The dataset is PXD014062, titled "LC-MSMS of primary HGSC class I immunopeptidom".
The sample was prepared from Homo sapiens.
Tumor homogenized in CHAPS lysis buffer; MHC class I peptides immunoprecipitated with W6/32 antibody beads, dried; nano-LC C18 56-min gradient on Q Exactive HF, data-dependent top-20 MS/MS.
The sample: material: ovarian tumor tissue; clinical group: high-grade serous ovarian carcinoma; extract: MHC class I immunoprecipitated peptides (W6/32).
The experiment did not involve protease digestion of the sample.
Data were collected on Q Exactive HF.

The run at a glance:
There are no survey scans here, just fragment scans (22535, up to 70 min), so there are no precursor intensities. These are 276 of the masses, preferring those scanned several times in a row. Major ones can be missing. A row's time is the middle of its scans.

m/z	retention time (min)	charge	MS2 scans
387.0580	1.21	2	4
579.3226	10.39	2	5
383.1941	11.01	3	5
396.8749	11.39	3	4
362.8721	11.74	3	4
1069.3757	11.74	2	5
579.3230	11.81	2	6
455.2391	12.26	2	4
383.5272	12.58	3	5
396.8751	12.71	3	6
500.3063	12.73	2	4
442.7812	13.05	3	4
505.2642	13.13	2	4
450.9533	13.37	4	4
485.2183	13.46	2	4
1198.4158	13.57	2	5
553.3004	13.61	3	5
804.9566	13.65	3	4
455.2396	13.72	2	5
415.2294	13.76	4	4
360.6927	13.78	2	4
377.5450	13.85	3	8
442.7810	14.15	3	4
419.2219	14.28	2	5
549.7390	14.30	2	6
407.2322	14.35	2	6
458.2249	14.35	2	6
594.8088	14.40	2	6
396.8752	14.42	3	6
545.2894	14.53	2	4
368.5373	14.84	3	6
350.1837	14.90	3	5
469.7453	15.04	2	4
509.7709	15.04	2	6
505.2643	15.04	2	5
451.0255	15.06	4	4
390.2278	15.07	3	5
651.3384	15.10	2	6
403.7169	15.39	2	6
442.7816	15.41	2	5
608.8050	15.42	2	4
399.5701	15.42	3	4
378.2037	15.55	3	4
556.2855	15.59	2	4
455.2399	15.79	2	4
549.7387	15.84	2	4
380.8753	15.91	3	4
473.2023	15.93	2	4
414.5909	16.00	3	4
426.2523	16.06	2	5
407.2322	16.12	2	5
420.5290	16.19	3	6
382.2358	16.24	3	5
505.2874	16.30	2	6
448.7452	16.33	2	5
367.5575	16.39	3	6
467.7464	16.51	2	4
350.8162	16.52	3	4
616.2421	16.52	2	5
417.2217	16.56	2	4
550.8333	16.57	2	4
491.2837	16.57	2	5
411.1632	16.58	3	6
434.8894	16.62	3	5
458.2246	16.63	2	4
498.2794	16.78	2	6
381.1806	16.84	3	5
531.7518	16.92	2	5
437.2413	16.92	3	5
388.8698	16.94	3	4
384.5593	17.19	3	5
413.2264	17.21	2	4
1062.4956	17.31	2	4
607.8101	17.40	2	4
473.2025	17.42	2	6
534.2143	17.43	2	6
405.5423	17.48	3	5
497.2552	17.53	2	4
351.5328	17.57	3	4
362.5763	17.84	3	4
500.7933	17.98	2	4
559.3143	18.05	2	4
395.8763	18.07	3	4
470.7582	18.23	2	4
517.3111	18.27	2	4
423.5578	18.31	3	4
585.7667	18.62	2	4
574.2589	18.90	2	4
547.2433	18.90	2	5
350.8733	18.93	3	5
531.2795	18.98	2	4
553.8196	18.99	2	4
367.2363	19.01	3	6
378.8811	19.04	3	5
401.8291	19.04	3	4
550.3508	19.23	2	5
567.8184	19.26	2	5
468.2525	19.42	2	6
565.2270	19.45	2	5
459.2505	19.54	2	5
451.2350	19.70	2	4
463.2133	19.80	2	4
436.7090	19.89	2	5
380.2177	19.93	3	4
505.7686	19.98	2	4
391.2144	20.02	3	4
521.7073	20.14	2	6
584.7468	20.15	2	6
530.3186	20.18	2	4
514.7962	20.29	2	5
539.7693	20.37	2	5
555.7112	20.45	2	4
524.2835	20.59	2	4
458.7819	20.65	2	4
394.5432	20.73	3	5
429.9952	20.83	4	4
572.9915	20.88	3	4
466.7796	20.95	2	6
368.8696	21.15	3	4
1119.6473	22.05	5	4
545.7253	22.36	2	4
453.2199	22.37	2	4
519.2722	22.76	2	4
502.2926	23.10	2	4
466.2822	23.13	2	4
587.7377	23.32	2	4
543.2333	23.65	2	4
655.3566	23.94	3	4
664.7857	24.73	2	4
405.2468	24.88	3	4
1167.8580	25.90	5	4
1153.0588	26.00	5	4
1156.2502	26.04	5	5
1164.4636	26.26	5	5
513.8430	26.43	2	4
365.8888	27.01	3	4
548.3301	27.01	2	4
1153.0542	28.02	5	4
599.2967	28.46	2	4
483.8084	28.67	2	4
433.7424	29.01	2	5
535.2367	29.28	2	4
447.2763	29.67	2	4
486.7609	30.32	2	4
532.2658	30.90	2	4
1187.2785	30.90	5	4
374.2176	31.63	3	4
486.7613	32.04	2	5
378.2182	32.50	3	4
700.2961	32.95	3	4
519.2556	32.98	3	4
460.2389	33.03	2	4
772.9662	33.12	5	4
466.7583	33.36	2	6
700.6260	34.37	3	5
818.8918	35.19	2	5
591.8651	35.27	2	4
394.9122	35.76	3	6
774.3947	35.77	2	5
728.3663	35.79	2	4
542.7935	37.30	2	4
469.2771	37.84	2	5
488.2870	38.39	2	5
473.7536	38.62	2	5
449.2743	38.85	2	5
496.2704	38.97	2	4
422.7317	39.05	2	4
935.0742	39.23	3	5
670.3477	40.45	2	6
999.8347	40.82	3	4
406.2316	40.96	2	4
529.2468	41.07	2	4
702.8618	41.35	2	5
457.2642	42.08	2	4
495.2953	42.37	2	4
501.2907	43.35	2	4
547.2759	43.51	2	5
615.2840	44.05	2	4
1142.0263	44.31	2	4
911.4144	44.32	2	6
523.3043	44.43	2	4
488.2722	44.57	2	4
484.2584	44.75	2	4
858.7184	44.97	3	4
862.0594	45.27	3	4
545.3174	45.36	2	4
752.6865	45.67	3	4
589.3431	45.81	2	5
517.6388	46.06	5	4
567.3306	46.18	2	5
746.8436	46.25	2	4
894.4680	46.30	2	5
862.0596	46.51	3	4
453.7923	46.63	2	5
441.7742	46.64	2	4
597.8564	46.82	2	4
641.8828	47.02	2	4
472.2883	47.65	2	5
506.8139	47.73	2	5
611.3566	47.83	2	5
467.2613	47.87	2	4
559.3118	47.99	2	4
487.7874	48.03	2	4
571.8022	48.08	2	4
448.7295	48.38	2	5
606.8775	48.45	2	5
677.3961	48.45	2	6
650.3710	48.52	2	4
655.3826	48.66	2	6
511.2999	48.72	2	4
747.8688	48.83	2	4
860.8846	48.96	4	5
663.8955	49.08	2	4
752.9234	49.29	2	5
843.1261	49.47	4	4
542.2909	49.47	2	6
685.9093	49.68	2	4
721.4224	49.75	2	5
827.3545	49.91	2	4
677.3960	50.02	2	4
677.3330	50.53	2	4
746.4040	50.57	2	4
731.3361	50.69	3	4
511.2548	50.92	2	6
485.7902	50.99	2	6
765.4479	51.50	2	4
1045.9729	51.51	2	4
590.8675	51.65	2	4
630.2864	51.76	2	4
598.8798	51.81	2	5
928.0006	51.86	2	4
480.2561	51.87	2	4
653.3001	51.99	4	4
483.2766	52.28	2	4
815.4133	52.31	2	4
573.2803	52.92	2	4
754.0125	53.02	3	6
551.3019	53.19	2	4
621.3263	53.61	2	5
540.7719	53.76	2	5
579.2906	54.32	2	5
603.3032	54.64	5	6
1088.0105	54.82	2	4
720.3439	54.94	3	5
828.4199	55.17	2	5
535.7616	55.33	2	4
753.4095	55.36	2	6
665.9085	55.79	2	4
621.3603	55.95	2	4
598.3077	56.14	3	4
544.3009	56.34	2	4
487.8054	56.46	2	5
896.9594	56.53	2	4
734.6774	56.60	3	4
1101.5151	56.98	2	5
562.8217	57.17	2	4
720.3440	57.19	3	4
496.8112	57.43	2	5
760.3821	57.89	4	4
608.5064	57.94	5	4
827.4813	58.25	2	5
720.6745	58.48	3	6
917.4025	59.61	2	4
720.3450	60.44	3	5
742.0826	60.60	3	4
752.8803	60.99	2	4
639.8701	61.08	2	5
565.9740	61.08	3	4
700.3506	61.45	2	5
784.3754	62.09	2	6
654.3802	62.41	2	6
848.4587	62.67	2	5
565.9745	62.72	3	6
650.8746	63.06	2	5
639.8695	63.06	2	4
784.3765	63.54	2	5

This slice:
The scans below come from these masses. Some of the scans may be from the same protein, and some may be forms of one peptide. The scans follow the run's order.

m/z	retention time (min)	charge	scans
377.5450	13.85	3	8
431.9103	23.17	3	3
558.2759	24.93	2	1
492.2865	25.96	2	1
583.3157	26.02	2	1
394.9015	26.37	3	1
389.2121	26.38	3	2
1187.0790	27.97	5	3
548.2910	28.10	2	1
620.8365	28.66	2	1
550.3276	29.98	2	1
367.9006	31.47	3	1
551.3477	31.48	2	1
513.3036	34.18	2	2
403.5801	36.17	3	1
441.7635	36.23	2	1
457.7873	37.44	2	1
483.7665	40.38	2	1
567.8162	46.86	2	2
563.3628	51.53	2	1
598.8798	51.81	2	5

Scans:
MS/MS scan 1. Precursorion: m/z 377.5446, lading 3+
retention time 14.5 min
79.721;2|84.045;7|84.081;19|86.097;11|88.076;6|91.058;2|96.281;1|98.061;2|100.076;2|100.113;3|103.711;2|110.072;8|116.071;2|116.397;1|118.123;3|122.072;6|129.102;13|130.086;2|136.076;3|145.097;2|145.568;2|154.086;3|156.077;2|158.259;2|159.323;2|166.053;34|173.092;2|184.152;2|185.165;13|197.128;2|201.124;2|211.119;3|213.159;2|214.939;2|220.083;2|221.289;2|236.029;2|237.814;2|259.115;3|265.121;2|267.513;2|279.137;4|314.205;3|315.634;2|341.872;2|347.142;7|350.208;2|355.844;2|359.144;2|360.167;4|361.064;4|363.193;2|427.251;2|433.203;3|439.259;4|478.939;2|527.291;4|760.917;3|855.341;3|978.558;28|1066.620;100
Peaks accounted for: -
Possible peptides: not identified

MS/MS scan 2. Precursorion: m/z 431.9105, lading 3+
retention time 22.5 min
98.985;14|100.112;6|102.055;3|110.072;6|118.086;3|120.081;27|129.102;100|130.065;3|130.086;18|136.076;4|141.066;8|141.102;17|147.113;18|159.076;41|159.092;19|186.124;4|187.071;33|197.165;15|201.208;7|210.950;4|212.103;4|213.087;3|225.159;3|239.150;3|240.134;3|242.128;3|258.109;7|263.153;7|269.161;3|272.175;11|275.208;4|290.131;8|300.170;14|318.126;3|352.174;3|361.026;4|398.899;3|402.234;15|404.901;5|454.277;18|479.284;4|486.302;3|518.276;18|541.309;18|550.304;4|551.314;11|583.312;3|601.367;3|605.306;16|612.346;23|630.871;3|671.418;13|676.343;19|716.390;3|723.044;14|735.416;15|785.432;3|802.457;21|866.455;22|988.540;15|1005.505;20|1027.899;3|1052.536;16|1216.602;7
Peaks accounted for:
y1-18 129.102
y1-17 130.086
y1 147.113
imm(W) 159.092
b2-17 225.159
y2 275.208
y4-64 486.302
y4 550.304
y9-64^2+ 551.314
y9^2+ 583.312
y6-64 671.418
y6 735.416
y7-64 802.457
y7 866.455
y8-64 988.540
y8 1052.536
Possible peptides:
* KIWMGKM(+15.99)QKK (prob. 0.99)
From: Serpin H1 (SERPINH1, P50454)

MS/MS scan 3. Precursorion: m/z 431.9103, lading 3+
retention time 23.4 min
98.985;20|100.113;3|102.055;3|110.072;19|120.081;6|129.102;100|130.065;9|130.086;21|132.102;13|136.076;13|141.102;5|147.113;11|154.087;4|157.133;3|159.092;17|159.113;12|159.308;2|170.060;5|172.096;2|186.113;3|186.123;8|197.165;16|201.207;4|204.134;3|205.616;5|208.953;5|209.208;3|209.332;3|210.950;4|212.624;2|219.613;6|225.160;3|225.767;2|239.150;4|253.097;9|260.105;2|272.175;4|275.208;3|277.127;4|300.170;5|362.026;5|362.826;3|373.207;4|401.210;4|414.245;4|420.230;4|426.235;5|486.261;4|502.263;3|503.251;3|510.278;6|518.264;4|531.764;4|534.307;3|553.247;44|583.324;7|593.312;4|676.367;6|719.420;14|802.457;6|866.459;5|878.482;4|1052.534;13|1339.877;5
The same precursor as scan 2. A modification may sit on another residue here, which would move the fragments between the two sites. The peaks in common include scan 2's y1, y2, y7 and y8.
Peaks accounted for:
y1-18 129.102
y1-17 130.086
y1 147.113
imm(W) 159.092
b2-17 225.160
y2 275.208
prec-17^3+ 426.235
y8-17^2+ 518.264
y4 534.307
y6 719.420
y7-64 802.457
y7 866.459
y8 1052.534
Possible peptides:
* KIWM(+15.99)GKMQKK (prob. 0.99)
From: Serpin H1 (SERPINH1, P50454)

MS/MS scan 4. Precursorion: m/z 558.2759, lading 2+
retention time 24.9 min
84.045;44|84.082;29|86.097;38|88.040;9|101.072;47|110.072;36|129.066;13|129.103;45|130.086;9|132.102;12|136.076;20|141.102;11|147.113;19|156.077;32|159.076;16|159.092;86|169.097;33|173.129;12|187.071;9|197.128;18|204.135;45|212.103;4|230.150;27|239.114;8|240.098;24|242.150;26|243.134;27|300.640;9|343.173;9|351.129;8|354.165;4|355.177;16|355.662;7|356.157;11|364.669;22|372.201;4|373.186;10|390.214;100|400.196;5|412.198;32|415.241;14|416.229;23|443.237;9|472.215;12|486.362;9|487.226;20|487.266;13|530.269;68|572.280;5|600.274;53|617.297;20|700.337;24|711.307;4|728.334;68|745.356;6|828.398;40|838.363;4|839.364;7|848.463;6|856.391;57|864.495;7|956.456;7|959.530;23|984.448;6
Peaks accounted for:
imm(E-18) 84.045
imm(L/I) 86.097
a1 88.040
imm(Q) 101.072
y1 132.102
a2 159.076
b2 187.071
y2-18 242.150
y2-17 243.134
b5^2+ 300.640
b3 343.173
b6-18^2+ 355.662
b6-17^2+ 356.157
b6^2+ 364.669
b4 472.215
a5 572.280
b5 600.274
a6 700.337
b6-17 711.307
b6 728.334
a7 828.398
b7-17 839.364
b7 856.391
a8 956.456
b8 984.448
Possible peptides:
* DAREQQQQI (prob. 0.95)
From: E3 ubiquitin-protein transferase RMND5B (RMND5B, Q96G75)

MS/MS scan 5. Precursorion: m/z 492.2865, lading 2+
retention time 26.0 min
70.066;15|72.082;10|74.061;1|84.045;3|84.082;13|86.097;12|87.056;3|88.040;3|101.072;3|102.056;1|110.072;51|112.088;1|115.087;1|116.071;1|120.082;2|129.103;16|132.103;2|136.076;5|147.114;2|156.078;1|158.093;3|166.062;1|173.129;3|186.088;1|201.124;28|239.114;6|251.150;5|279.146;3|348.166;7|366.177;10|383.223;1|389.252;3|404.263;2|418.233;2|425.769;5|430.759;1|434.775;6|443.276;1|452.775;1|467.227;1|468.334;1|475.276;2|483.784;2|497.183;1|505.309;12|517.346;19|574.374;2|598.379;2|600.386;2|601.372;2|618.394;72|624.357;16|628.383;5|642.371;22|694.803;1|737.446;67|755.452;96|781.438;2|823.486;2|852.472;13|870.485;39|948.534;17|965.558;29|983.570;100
Peaks accounted for:
imm(T) 74.061
imm(K-17) 84.082
imm(L/I) 86.097
a1 88.040
imm(H) 110.072
imm(R-17) 112.088
y1 132.103
a2 201.124
HT internal 239.114
IH internal 251.150
b3-18 348.166
b3 366.177
y3 389.252
y7-18^2+ 425.769
y7^2+ 434.775
b4 467.227
y4 517.346
y5-18 600.386
y5-17 601.372
y5 618.394
y6-18 737.446
y6 755.452
b7 852.472
prec 983.570
Possible peptides:
* DIHTKTRL (prob. 0.99)
From: N-acetyltaurine hydrolase (PTER, Q96BW5)

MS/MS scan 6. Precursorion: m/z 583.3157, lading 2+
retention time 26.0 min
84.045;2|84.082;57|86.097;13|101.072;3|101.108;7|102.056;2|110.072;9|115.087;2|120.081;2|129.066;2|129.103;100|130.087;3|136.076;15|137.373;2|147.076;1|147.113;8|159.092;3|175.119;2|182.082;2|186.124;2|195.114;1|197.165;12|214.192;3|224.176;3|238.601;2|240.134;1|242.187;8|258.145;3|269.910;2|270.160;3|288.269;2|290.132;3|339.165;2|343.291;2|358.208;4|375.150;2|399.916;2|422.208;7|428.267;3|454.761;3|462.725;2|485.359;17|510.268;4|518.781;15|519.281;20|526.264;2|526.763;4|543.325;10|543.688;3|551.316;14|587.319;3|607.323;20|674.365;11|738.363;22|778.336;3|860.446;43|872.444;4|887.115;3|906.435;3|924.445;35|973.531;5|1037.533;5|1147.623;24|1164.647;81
Relative to scan 3, the neutral mass is about 128.09 Da lighter. Recurring here: that scan's y1. Shifted by that mass: scan 3's y7 to 738.363 (y6 here), y8 to 924.445 (y7 here).
Peaks accounted for:
imm(Q-17) 84.045
imm(K-17) 84.082
imm(L/I) 86.097
imm(Q) 101.072
a1 101.108
y1-18 129.103
y1-17 130.087
y1 147.113
imm(W) 159.092
a2 214.192
b2-18 224.176
b2 242.187
y2-17 258.145
y3-64 358.208
WMG internal 375.150
y3 422.208
b3 428.267
y7^2+ 462.725
b8^2+ 510.268
y5-64 543.325
prec-64^2+ 551.316
y5 607.323
y6-64 674.365
y6 738.363
y7-64 860.446
y7 924.445
y8-64 973.531
y8 1037.533
Possible peptides:
* KIWMGKM(+15.99)QK (prob. 0.99)
From: Serpin H1 (SERPINH1, P50454)

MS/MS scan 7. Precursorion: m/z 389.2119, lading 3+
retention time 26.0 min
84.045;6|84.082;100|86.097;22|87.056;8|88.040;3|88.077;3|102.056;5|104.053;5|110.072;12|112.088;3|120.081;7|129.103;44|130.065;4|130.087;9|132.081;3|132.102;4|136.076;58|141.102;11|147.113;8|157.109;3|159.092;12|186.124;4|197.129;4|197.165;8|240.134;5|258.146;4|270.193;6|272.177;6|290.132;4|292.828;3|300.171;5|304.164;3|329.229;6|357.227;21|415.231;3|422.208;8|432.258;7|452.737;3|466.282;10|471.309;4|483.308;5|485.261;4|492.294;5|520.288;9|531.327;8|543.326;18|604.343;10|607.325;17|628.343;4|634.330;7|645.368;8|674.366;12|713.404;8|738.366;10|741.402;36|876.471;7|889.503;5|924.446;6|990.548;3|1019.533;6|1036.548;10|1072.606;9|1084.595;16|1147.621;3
The same neutral mass as scan 6, at another charge and at about the same time. Shared peaks include that scan's y1, y3, y5, y6 and y7.
Peaks accounted for:
imm(Q-17) 84.045
imm(K-17) 84.082
imm(L/I) 86.097
imm(M) 104.053
y1-18 129.103
y1-17 130.087
y1 147.113
imm(W) 159.092
y2-17 258.146
y5^2+ 304.164
y3 422.208
y5-64 543.326
y5 607.325
y6-64 674.366
y6 738.366
y7 924.446
Possible peptides:
* KIWMGKM(+15.99)QK (prob. 0.99)
From: Serpin H1 (SERPINH1, P50454)
Probable co-eluting peptide: RLSYNVREK (3+), giving b2 270.193, b3 357.227, y3 432.258, b4 520.288, y4 531.327, b5 634.330, y5 645.368, b7 889.503

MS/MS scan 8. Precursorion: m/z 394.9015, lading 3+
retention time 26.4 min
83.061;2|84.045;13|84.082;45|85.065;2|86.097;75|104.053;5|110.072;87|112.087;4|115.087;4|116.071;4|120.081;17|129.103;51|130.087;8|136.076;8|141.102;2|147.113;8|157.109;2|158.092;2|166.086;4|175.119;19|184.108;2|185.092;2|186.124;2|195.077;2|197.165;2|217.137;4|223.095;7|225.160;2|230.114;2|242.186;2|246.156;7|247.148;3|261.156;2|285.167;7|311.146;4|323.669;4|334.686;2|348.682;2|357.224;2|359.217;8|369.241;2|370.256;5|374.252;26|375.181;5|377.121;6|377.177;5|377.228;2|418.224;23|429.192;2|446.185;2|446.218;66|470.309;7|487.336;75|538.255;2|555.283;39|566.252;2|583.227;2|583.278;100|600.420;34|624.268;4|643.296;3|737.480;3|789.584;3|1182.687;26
Peaks accounted for:
imm(K-17) 84.082
imm(L/I) 86.097
imm(M) 104.053
imm(H) 110.072
imm(R-17) 112.087
y1-18 157.109
y1-17 158.092
y1 175.119
LK internal 242.186
y2 246.156
b6^2+ 348.682
y3-17 357.224
y6^2+ 369.241
y3 374.252
b3 375.181
a4 418.224
b4-17 429.192
b4 446.218
y4-17 470.309
y4 487.336
a5 555.283
b5-17 566.252
b5 583.278
y5 600.420
y6 737.480
prec 1182.687
Possible peptides:
* RSMAHILKAR (prob. 0.99)
From: Serine/threonine-protein kinase PLK2 (PLK2, Q9NYY3)

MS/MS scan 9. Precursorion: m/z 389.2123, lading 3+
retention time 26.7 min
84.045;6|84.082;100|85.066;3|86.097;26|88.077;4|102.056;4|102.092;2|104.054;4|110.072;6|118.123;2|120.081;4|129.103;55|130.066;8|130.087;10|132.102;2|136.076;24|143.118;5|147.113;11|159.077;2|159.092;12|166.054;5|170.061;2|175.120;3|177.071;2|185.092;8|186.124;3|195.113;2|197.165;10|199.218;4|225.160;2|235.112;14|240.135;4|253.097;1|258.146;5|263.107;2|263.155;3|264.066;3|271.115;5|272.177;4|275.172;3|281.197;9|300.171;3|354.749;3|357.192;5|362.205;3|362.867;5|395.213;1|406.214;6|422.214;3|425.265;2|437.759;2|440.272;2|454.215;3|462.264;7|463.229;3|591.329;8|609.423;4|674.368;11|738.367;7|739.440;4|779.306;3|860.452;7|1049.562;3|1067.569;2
Compared with scan 3, the neutral mass is about 128.09 Da lighter. Recurring here: that scan's y1. Moved by the same mass: scan 3's y4 to 406.214 (y3 here), y6 to 591.329 (y5 here), y7 to 738.367 (y6 here).
Peaks accounted for:
imm(Q-17) 84.045
imm(K-17) 84.082
imm(L/I) 86.097
imm(M) 104.054
y1-18 129.103
y1-17 130.087
y1 147.113
imm(W) 159.092
b2-17 225.160
y2-17 258.146
y2 275.172
y3 406.214
y7-17^2+ 454.215
y5 591.329
y6-64 674.368
y6 738.367
y7-64 860.452
Possible peptides:
* KIWM(+15.99)GKMQK (prob. 0.98)
From: Serpin H1 (SERPINH1, P50454)

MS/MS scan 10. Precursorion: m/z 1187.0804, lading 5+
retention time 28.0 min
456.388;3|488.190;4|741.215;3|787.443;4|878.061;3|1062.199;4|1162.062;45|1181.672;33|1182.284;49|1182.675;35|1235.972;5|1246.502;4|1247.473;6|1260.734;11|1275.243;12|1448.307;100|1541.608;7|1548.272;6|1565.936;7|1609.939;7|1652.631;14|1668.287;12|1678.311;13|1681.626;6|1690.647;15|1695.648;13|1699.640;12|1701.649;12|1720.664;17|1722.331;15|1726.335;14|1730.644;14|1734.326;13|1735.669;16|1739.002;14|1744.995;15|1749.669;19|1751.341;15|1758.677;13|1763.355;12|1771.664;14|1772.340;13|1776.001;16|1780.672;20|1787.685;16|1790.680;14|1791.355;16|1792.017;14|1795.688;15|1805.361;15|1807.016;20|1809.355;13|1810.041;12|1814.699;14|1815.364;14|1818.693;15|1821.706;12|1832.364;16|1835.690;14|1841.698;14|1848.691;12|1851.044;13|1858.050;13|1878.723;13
Peaks accounted for: -
Possible peptides: no confident match

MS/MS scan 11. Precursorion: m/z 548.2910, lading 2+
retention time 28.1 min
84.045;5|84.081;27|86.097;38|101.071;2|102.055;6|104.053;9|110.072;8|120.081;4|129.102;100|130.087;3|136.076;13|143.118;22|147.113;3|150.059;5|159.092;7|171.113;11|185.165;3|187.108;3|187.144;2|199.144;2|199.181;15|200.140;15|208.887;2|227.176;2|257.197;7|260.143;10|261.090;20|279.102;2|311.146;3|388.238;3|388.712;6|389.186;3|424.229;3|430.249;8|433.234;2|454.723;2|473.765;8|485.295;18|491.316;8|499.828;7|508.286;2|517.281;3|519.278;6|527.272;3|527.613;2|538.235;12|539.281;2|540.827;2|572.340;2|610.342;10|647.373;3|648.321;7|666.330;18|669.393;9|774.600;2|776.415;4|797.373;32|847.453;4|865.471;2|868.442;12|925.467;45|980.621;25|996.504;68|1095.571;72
Peaks accounted for:
imm(E-18) 84.045
imm(K-17) 84.081
imm(E) 102.055
imm(M) 104.053
a2 143.118
y1 150.059
b2 171.113
y2-18 261.090
y2 279.102
KMK internal 388.238
KME internal 389.186
b4 430.249
y7-17^2+ 454.723
b8^2+ 473.765
KKME internal 517.281
MKKM internal 519.278
y4 538.235
prec-18^2+ 539.281
y5-18 648.321
y5 666.330
y6 797.373
y7 925.467
y8 996.504
prec 1095.571
Possible peptides:
* VAKMKKMEM (prob. 0.99)
From: Septin-7 (SEPTIN7, Q16181)

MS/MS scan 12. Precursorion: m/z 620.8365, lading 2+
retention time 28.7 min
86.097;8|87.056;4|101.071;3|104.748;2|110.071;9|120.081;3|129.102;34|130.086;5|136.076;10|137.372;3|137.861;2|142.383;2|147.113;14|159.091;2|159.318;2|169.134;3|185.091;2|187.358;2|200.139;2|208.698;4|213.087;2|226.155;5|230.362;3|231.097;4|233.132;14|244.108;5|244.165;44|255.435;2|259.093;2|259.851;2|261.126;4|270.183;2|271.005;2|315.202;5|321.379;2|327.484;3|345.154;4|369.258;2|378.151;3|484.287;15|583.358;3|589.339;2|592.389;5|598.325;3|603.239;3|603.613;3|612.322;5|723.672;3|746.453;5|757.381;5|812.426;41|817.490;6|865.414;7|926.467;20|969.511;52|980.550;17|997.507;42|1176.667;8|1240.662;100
Peaks accounted for:
imm(L/I) 86.097
imm(N) 87.056
y1-18 129.102
y1-17 130.086
y1 147.113
y2-18 226.155
y2 244.165
y3 315.202
b3 369.258
b4 484.287
b5 583.358
prec-17^2+ 612.322
y7 757.381
b7 812.426
b8 926.467
a9 969.511
b9 997.507
prec 1240.662
Possible peptides:
* RVLDVNDNAPK (prob. 0.99)
From: Cadherin-11 (CDH11, P55287)

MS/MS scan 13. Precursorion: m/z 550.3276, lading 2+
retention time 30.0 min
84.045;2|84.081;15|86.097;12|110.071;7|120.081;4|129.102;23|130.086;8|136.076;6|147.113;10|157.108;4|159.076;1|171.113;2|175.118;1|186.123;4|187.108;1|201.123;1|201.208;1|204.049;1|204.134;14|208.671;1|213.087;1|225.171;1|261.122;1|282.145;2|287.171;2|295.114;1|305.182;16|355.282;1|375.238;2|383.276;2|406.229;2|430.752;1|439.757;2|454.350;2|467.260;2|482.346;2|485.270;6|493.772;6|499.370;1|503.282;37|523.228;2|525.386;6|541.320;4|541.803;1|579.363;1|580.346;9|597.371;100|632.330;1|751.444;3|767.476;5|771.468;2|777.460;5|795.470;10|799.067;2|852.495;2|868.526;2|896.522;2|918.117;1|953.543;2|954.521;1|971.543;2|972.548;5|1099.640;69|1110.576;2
Peaks accounted for:
imm(K-17) 84.081
imm(L/I) 86.097
y1-18 129.102
y1-17 130.086
y1 147.113
TG internal 159.076
y2-18 186.123
y2-17 187.108
y2 204.134
DP internal 213.087
y3-18 287.171
y3 305.182
a3 355.282
b3 383.276
y4 406.229
b8-18^2+ 439.757
a4 454.350
b4 482.346
y5-18 485.270
y5 503.282
prec-18^2+ 541.320
b5-18 579.363
b5-17 580.346
b5 597.371
a7 767.476
b7-18 777.460
b7 795.470
a8 868.526
b8 896.522
b9 953.543
prec 1099.640
Possible peptides:
* RIIVDPTTGK (prob. 0.99)
From: Serine/threonine-protein kinase PLK2 (PLK2, Q9NYY3)

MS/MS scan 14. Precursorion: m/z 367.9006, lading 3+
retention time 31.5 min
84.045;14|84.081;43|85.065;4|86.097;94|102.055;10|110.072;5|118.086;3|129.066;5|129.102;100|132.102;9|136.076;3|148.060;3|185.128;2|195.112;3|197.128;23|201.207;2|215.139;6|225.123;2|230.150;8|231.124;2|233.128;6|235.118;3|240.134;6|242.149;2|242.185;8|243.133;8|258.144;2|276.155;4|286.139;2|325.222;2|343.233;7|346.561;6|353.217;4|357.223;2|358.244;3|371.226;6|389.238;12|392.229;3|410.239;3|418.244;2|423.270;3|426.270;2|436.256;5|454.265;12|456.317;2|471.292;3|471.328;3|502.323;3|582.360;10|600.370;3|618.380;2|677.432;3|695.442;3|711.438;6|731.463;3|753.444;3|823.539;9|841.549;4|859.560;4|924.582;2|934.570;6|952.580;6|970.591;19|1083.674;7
Peaks accounted for:
imm(E-18) 84.045
imm(K-17) 84.081
imm(L/I) 86.097
a1 102.055
y1 132.102
a2 215.139
b2-18 225.123
KT internal 230.150
KE-18 internal 240.134
IK internal 242.185
b2 243.133
KE internal 258.144
a3 343.233
b3-18 353.217
KTK internal 358.244
b3 371.226
y3 389.238
b4-18 454.265
IKTK internal 471.328
y4 502.323
b5-18 582.360
b5 600.370
b6-18 695.442
y6 731.463
b7-18 823.539
b7 841.549
y7 859.560
b8-18 952.580
b8 970.591
Possible peptides:
* EIKTKIKEL (prob. 0.95)
From: Heat shock protein 105 kDa (HSPH1, Q92598)

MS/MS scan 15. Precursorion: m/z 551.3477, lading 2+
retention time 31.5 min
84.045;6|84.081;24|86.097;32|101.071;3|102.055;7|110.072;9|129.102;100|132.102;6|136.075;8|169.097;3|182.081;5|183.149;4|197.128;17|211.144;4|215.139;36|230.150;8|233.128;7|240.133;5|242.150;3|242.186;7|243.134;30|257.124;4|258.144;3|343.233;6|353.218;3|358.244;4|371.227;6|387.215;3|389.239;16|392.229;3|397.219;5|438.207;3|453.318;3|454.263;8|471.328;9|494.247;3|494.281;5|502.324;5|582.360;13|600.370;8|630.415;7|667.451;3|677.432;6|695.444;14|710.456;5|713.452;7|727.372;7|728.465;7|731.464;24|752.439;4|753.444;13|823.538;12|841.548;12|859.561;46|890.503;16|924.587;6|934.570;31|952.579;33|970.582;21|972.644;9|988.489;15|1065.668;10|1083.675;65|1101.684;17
The same neutral mass as scan 14, in a different charge state and at about the same time. Shared peaks include scan 14's b5, b7, b8, y1, y3, y4, y6 and y7.
Peaks accounted for:
imm(E-18) 84.045
imm(K-17) 84.081
imm(L/I) 86.097
a1 102.055
y1 132.102
a2 215.139
KT internal 230.150
KE-18 internal 240.133
IK internal 242.186
b2 243.134
KE internal 258.144
a3 343.233
b3-18 353.218
KTK internal 358.244
b3 371.227
y3 389.239
b4-18 454.263
IKTK internal 471.328
y4 502.324
b5-18 582.360
b5 600.370
y5 630.415
b6-18 695.444
b6 713.452
y6 731.464
b7-18 823.538
b7 841.548
y7 859.561
b8-18 952.579
b8 970.582
y8 972.644
prec 1101.684
Possible peptides:
* EIKTKIKEL (prob. 0.98)
From: Heat shock protein 105 kDa (HSPH1, Q92598)

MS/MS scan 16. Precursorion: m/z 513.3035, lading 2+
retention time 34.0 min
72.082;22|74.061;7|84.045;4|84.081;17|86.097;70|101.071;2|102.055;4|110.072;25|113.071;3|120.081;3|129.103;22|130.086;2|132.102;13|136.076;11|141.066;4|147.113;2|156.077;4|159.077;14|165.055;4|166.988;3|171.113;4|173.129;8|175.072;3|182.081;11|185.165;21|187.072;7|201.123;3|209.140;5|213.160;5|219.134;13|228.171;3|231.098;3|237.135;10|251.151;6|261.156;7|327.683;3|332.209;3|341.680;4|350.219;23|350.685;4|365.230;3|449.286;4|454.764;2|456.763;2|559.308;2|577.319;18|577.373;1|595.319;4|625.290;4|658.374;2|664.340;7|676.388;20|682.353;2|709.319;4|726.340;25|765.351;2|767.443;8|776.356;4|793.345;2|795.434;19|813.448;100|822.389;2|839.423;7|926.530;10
Peaks accounted for:
imm(V) 72.082
imm(T) 74.061
imm(E-18) 84.045
imm(K-17) 84.081
imm(L/I) 86.097
imm(E) 102.055
imm(H) 110.072
y1 132.102
a2 185.165
y2-18 201.123
HV-28 internal 209.140
b2 213.160
y2 219.134
VK internal 228.171
TE internal 231.098
HV internal 237.135
LH internal 251.151
b3-18 332.209
b3 350.219
HVK internal 365.230
b4 449.286
y8-18^2+ 454.764
y5-18 559.308
y5 577.319
y6-18 658.374
y6 676.388
y7-18 795.434
y7 813.448
y8 926.530
Possible peptides:
* VLHVKTESL (prob. 0.99)
From: Cyclic AMP-dependent transcription factor ATF-6 beta (ATF6B, Q99941)

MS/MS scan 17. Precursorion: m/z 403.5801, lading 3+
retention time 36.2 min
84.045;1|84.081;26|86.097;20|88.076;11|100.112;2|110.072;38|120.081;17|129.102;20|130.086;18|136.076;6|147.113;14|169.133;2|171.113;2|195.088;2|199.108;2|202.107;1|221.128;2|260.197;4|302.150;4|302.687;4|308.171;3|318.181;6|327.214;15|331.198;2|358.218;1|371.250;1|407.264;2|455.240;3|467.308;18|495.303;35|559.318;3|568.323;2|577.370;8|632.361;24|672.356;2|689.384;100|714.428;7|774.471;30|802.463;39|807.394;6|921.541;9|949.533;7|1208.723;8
Peaks accounted for:
imm(K-17) 84.081
imm(L/I) 86.097
imm(H) 110.072
b2-17^2+ 120.081
y1-18 129.102
y1-17 130.086
y1 147.113
VA internal 171.113
HG internal 195.088
y2 260.197
b6-17^2+ 308.171
GLF internal 318.181
b3 327.214
y3 407.264
HGLF internal 455.240
a5 467.308
b5 495.303
y5 577.370
b6 632.361
b7-17 672.356
b7 689.384
y6 714.428
a8 774.471
b8 802.463
a9 921.541
b9 949.533
prec 1208.723
Possible peptides:
* RVAPAHGLFLK (prob. 0.99)
From: tRNA pseudouridine synthase-like 1 (PUSL1, Q8N0Z8)

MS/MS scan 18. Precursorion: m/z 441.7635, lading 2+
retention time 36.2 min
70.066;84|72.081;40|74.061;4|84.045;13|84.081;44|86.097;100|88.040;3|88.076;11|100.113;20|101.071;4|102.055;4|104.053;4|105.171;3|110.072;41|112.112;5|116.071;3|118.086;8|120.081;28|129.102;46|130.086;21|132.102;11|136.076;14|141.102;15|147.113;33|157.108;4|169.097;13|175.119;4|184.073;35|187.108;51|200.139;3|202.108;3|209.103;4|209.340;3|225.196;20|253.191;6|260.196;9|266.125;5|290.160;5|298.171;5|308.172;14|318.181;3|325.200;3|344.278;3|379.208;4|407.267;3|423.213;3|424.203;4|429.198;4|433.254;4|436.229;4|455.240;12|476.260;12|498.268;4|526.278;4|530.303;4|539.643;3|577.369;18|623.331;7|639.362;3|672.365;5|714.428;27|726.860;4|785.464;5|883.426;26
Against scan 17, this peptide measures about 326.21 Da lighter. Recurring here: scan 17's y1, y2, y3, y5 and y6. Moved by the same mass: scan 17's b5 to 169.097 (b2 here), b8 to 476.260 (b5 here), b9 to 623.331 (b6 here).
Peaks accounted for:
imm(P) 70.066
imm(K-17) 84.081
imm(L/I) 86.097
imm(H) 110.072
imm(F) 120.081
y1-18 129.102
y1-17 130.086
a2 141.102
y1 147.113
b2 169.097
AH internal 209.103
y2 260.196
AHG internal 266.125
HGL internal 308.172
GLF internal 318.181
AHGL internal 379.208
y3 407.267
HGLF internal 455.240
b5 476.260
y5 577.369
b6 623.331
y6 714.428
y7 785.464
Possible peptides:
* PAHGLFLK (prob. 0.99)
From: tRNA pseudouridine synthase-like 1 (PUSL1, Q8N0Z8)

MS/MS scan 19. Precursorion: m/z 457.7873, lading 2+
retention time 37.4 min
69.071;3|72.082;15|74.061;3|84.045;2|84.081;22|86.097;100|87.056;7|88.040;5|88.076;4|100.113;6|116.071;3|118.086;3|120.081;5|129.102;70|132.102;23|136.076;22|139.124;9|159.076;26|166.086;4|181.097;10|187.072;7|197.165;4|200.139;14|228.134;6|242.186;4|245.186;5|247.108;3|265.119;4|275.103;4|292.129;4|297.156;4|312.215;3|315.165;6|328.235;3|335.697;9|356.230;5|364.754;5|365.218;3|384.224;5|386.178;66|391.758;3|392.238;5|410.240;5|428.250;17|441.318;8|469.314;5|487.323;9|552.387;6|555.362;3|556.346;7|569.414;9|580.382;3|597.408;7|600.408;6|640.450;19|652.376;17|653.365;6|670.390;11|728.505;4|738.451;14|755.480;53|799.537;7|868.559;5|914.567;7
Peaks accounted for:
imm(K-17) 84.081
imm(L/I) 86.097
imm(N) 87.056
a1 88.040
y1 132.102
a2 159.076
b2 187.072
y2 245.186
b3-18 297.156
b3 315.165
b6^2+ 335.697
IKN internal 356.230
y6^2+ 364.754
y7-17^2+ 391.758
b7^2+ 392.238
b4-18 410.240
b4 428.250
AKIK internal 441.318
y4-18 469.314
y4 487.323
b5 556.346
y5 600.408
b6-18 652.376
b6-17 653.365
b6 670.390
y6 728.505
y7 799.537
prec 914.567
Possible peptides:
* DAKIKNII (prob. 0.99)
From: Splicing factor C9orf78 (C9orf78, Q9NZ63)

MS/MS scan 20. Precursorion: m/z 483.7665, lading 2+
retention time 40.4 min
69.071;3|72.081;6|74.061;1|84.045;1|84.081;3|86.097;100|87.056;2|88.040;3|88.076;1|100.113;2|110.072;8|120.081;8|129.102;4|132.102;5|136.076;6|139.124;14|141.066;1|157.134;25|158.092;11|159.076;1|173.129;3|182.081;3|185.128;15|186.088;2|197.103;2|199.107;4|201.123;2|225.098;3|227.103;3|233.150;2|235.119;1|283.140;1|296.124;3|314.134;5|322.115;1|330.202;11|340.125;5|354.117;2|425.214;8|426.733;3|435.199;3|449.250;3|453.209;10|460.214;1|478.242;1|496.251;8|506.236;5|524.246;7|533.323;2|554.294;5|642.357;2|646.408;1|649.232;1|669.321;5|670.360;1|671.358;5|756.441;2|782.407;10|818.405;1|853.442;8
Peaks accounted for:
imm(T) 74.061
imm(L/I) 86.097
imm(D) 88.040
imm(H) 110.072
y1 132.102
a2 157.134
b2 185.128
SH-28 internal 197.103
PT internal 199.107
SH internal 225.098
y2 233.150
HP internal 235.119
DSH-18 internal 322.115
y3 330.202
DSH internal 340.125
y4-18 449.250
LDSH internal 453.209
y5 554.294
y6 669.321
y7 782.407
y8 853.442
Possible peptides:
* IALDSHPTI (prob. 0.98)
From: DNA-binding protein inhibitor ID-2 (ID2, Q02363)

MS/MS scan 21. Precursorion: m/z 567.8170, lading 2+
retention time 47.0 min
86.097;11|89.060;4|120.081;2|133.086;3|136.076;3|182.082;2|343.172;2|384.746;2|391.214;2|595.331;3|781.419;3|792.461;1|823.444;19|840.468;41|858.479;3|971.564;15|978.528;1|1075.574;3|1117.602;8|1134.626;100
Peaks accounted for:
imm(L/I) 86.097
imm(Y) 136.076
y1 182.082
b3 343.172
b5-17 595.331
y6 792.461
b7-17 823.444
b7 840.468
y8 978.528
prec 1134.626
Possible peptides:
* RADRLLDLY (prob. 0.99)
From: Matrix remodeling-associated protein 8 (MXRA8, Q9BRK3)

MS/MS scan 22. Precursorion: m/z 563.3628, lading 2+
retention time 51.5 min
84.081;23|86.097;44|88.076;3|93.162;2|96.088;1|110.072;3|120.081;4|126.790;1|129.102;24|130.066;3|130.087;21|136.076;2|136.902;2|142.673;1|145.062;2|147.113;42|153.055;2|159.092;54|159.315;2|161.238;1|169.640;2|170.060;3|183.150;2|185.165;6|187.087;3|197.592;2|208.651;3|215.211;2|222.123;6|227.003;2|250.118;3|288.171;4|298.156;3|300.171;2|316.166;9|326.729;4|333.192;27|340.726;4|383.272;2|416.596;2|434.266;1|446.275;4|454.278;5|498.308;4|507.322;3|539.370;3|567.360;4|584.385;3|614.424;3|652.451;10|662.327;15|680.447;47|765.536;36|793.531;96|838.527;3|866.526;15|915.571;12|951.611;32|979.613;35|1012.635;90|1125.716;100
Peaks accounted for:
imm(K-17) 84.081
imm(L/I) 86.097
y1-18 129.102
y1-17 130.087
y1 147.113
imm(W) 159.092
a2 183.150
LW internal 300.171
y2-17 316.166
y2 333.192
b6^2+ 340.726
y3 446.275
b4 454.278
y8-17^2+ 498.308
a5 539.370
b5 567.360
a6 652.451
b6 680.447
a7 765.536
b7 793.531
y7 915.571
a8 951.611
b8 979.613
y8 1012.635
prec 1125.716
Possible peptides:
* LPSRILLWK (prob. 0.99)
From: Matrix remodeling-associated protein 8 (MXRA8, Q9BRK3)

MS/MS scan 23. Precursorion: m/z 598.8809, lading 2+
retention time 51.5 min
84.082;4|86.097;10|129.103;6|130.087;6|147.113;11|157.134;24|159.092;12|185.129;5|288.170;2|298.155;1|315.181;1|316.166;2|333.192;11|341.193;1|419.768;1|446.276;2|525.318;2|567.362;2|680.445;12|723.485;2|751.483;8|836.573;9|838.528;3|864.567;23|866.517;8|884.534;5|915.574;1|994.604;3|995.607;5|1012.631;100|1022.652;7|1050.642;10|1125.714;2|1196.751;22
Compared with scan 22, this peptide measures about 71.04 Da heavier. The peaks in common include that scan's y1, y2, y3, y7 and y8. Shifted by that mass: that scan's b4 to 525.318 (b5 here), b6 to 751.483 (b7 here), b7 to 864.567 (b8 here), b8 to 1050.642 (b9 here).
Peaks accounted for:
imm(K-17) 84.082
imm(L/I) 86.097
y1-18 129.103
y1-17 130.087
y1 147.113
a2 157.134
imm(W) 159.092
b2 185.129
y2-18 315.181
y2-17 316.166
y2 333.192
PSR internal 341.193
y3 446.276
b5 525.318
PSRIL internal 567.362
PSRILL internal 680.445
a7 723.485
b7 751.483
a8 836.573
b8 864.567
y7 915.574
y8-17 995.607
y8 1012.631
a9 1022.652
b9 1050.642
y9 1125.714
prec 1196.751
Possible peptides:
* ALPSRILLWK (prob. 0.99)
From: Matrix remodeling-associated protein 8 (MXRA8, Q9BRK3)

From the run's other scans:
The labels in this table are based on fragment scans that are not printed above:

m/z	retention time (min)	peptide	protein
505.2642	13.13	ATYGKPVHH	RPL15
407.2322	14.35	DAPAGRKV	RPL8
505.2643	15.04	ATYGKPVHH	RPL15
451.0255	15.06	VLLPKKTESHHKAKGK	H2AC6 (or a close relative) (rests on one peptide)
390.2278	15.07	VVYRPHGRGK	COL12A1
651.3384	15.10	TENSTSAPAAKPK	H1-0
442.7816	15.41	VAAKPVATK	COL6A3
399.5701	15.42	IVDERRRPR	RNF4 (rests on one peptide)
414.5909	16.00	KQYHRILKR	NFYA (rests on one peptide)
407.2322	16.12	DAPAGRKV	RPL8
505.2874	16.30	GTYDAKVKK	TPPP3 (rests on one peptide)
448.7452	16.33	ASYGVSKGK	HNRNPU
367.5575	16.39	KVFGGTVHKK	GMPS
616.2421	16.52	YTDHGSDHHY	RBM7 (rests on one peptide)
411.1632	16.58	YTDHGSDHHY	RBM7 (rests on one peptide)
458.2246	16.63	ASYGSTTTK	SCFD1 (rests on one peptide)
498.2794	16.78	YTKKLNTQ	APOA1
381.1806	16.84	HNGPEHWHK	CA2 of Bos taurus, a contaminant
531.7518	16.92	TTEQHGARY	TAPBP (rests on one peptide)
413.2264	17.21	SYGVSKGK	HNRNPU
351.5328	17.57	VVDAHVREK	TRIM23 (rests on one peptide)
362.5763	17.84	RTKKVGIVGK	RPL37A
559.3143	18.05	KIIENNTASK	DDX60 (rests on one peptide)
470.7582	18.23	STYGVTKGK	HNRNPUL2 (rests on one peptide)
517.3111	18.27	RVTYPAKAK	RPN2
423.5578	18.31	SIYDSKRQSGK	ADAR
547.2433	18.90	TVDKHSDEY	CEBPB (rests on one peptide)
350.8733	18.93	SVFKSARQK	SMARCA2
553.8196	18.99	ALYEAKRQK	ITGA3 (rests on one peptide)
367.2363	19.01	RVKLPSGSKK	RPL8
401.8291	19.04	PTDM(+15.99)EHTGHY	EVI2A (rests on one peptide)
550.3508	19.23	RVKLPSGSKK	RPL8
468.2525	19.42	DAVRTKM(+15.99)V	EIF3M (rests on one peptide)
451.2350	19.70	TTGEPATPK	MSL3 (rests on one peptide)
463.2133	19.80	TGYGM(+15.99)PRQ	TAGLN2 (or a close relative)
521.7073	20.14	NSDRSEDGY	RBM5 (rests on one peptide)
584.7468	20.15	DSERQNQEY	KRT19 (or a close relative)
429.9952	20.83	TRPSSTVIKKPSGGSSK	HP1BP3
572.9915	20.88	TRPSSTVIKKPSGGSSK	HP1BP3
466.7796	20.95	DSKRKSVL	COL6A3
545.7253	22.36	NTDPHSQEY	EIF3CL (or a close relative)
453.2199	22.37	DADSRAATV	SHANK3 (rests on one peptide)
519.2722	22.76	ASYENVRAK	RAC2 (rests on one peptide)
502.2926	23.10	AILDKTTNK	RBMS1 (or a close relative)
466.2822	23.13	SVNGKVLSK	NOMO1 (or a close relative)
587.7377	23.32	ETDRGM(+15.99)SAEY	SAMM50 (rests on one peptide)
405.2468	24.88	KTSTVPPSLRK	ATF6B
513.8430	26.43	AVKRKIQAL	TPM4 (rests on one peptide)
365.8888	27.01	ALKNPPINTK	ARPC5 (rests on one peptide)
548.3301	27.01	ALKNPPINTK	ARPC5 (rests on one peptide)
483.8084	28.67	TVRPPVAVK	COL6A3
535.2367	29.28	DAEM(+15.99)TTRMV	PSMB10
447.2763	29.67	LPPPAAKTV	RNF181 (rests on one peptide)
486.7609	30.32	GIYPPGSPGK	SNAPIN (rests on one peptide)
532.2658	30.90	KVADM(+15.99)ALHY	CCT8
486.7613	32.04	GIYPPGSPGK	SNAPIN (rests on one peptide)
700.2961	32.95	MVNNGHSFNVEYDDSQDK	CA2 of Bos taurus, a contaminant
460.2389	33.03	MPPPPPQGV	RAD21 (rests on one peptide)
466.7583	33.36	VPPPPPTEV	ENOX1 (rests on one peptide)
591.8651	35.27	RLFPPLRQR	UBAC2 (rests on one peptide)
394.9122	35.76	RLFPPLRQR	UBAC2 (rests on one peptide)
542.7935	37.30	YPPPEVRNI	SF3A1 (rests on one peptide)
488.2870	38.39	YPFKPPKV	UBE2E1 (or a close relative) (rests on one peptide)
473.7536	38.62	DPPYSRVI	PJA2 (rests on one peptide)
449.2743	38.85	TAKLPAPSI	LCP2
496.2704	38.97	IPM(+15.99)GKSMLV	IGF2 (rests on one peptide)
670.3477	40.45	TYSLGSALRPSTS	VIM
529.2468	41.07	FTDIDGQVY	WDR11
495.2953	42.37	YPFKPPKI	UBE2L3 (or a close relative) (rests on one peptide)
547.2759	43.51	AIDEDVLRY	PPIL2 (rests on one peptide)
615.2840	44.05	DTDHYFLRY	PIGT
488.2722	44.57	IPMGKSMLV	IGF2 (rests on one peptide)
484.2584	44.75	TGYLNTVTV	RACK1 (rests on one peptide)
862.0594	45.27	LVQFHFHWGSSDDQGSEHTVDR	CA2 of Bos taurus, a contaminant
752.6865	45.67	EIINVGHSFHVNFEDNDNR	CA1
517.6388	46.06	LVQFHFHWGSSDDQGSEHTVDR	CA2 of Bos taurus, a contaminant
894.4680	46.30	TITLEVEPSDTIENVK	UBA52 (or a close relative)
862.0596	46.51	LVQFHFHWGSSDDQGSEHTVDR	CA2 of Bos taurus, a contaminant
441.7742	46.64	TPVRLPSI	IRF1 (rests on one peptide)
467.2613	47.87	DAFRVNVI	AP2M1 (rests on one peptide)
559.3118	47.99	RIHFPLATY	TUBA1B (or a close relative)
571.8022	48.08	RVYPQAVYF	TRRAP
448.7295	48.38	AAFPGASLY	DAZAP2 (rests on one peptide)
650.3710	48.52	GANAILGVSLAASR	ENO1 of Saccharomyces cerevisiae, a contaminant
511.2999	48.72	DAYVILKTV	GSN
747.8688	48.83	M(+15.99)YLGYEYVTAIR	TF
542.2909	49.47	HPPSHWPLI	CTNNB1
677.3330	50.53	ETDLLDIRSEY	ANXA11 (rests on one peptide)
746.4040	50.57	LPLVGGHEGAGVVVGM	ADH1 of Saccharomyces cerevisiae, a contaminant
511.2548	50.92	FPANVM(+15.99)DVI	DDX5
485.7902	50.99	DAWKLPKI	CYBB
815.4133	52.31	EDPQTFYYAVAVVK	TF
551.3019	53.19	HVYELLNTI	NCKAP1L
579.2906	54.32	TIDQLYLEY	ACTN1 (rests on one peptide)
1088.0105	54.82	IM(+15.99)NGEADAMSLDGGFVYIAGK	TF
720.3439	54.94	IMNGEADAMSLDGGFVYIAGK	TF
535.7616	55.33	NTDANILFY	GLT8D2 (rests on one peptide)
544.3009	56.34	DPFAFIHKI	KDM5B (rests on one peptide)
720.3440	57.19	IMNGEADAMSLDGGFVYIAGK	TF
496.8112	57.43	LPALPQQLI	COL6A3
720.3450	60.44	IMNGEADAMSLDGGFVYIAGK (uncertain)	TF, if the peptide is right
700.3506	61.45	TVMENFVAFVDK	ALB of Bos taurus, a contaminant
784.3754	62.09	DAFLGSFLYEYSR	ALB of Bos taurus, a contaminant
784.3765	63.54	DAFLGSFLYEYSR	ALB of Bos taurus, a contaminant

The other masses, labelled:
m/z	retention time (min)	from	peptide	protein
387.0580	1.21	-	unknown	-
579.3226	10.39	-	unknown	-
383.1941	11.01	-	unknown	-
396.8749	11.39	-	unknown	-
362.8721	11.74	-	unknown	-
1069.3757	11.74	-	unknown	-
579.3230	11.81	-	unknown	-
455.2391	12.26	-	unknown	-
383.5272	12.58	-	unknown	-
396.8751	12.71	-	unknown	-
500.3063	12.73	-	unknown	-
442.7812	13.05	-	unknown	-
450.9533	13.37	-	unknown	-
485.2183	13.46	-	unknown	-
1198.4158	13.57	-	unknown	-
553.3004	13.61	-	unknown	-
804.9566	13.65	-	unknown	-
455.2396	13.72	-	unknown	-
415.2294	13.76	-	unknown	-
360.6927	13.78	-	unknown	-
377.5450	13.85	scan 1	unknown	-
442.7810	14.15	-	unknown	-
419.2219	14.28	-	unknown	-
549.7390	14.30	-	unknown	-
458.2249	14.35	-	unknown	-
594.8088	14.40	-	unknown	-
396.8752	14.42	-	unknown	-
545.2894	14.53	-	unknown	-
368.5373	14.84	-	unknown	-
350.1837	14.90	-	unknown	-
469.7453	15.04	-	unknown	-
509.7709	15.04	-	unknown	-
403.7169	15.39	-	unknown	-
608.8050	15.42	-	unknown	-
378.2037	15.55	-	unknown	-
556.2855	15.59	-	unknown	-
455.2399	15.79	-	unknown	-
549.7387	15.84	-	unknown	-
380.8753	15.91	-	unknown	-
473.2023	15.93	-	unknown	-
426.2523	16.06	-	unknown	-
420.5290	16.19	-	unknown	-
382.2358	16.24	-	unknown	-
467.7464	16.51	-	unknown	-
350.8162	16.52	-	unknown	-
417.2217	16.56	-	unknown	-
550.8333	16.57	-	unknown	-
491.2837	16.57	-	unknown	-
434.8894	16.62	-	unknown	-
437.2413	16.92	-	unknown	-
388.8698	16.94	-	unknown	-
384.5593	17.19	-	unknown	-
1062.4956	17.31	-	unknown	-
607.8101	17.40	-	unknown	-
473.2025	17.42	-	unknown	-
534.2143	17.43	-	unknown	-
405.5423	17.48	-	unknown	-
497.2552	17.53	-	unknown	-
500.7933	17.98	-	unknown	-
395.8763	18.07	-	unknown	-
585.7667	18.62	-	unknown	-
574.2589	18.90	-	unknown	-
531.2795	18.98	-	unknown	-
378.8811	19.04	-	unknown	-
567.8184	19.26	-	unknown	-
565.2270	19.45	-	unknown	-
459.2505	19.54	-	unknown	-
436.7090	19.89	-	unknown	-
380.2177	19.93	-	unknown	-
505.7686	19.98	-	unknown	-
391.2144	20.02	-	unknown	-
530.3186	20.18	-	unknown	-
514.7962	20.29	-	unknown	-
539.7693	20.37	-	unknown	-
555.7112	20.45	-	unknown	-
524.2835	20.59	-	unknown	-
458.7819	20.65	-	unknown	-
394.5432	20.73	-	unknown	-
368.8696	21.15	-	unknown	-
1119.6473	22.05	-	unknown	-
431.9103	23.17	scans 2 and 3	KIWMGKM(+15.99)QKK	SERPINH1
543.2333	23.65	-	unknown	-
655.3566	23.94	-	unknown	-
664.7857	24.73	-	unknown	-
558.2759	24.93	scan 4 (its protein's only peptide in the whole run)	DAREQQQQI	RMND5B (rests on one peptide)
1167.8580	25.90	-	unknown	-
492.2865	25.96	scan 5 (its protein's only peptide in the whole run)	DIHTKTRL	PTER (rests on one peptide)
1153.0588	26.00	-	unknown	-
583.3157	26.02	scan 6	KIWMGKM(+15.99)QK	SERPINH1
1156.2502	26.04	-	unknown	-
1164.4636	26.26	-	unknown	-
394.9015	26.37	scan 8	RSMAHILKAR	PLK2
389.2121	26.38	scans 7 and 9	KIWMGKM(+15.99)QK	SERPINH1
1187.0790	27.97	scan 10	unknown	-
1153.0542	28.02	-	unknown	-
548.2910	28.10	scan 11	VAKMKKMEM	SEPTIN7
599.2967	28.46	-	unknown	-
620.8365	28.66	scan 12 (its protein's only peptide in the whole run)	RVLDVNDNAPK	CDH11 (rests on one peptide)
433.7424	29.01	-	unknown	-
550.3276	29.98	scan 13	RIIVDPTTGK	PLK2
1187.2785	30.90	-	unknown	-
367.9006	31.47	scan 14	EIKTKIKEL	HSPH1
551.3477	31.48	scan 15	EIKTKIKEL	HSPH1
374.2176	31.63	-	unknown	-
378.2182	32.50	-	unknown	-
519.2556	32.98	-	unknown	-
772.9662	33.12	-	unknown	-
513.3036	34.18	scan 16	VLHVKTESL	ATF6B
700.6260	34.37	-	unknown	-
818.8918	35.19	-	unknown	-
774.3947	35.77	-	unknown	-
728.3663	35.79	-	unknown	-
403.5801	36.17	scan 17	RVAPAHGLFLK	PUSL1
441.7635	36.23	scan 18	PAHGLFLK	PUSL1
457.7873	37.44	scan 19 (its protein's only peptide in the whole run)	DAKIKNII	C9orf78 (rests on one peptide)
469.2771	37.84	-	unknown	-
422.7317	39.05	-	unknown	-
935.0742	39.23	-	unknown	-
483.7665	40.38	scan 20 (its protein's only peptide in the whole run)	IALDSHPTI	ID2 (rests on one peptide)
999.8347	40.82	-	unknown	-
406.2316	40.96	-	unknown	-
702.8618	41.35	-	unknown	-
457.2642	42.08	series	likely a PEG-type polymer or detergent, in a series with steps of C2H4O	-
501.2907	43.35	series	likely a PEG-type polymer or detergent, in a series with steps of C2H4O	-
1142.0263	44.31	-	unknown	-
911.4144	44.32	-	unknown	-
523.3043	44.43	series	likely a PEG-type polymer or detergent, in a series with steps of C2H4O	-
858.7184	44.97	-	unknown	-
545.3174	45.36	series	likely a PEG-type polymer or detergent, in a series with steps of C2H4O	-
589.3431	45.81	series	likely a PEG-type polymer or detergent, in a series with steps of C2H4O	-
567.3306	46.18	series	likely a PEG-type polymer or detergent, in a series with steps of C2H4O	-
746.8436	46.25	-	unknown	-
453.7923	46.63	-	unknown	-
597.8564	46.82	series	likely a PEG-type polymer or detergent, in a series with steps of C2H4O	-
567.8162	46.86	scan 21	RADRLLDLY	MXRA8
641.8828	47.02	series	likely a PEG-type polymer or detergent, in a series with steps of C2H4O	-
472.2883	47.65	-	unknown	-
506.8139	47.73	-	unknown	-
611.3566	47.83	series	likely a PEG-type polymer or detergent, in a series with steps of C2H4O	-
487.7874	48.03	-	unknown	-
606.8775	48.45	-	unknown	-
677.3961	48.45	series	likely a PEG-type polymer or detergent, in a series with steps of C2H4O	-
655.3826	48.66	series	likely a PEG-type polymer or detergent, in a series with steps of C2H4O	-
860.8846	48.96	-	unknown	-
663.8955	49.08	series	likely a PEG-type polymer or detergent, in a series with steps of C2H4O	-
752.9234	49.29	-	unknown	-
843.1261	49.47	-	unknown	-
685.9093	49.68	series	likely a PEG-type polymer or detergent, in a series with steps of C2H4O	-
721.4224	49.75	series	likely a PEG-type polymer or detergent, in a series with steps of C2H4O	-
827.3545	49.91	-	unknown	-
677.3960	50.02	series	likely a PEG-type polymer or detergent, in a series with steps of C2H4O	-
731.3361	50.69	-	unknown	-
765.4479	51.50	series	likely a PEG-type polymer or detergent, in a series with steps of C2H4O	-
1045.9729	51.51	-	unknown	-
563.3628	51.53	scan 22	LPSRILLWK	MXRA8
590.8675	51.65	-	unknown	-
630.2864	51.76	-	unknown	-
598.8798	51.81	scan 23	ALPSRILLWK	MXRA8
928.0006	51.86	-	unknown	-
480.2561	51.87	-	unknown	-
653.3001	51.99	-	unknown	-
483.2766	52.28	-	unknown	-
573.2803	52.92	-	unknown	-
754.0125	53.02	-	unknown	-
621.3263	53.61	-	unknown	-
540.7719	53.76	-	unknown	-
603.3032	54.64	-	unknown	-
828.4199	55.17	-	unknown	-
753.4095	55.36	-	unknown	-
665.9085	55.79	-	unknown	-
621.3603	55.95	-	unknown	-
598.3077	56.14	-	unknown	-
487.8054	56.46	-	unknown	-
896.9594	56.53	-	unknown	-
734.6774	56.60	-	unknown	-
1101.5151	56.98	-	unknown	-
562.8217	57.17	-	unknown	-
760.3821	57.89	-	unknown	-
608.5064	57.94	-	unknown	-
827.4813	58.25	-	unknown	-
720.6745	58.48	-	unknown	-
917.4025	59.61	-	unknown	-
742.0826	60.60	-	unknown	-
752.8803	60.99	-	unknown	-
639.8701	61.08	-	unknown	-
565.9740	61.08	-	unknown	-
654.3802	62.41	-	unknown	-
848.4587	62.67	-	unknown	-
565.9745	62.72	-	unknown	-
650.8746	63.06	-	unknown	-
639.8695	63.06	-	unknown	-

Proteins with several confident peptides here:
- Scans 2, 3, 6, 7 and 9: 2 peptides of Serpin H1 (SERPINH1, P50454). These scans cover residues 291-300 of its 418 residues.
- Scans 8 and 13: 2 peptides of Serine/threonine-protein kinase PLK2 (PLK2, Q9NYY3). These scans cover residues 71-80 and 165-174 of its 685 residues.
- Scans 17 and 18: 2 peptides of tRNA pseudouridine synthase-like 1 (PUSL1, Q8N0Z8). These scans cover residues 270-280 of its 303 residues.
- Scans 21, 22 and 23: 3 peptides of Matrix remodeling-associated protein 8 (MXRA8, Q9BRK3). These scans cover residues 2-11 and 218-226 of its 442 residues.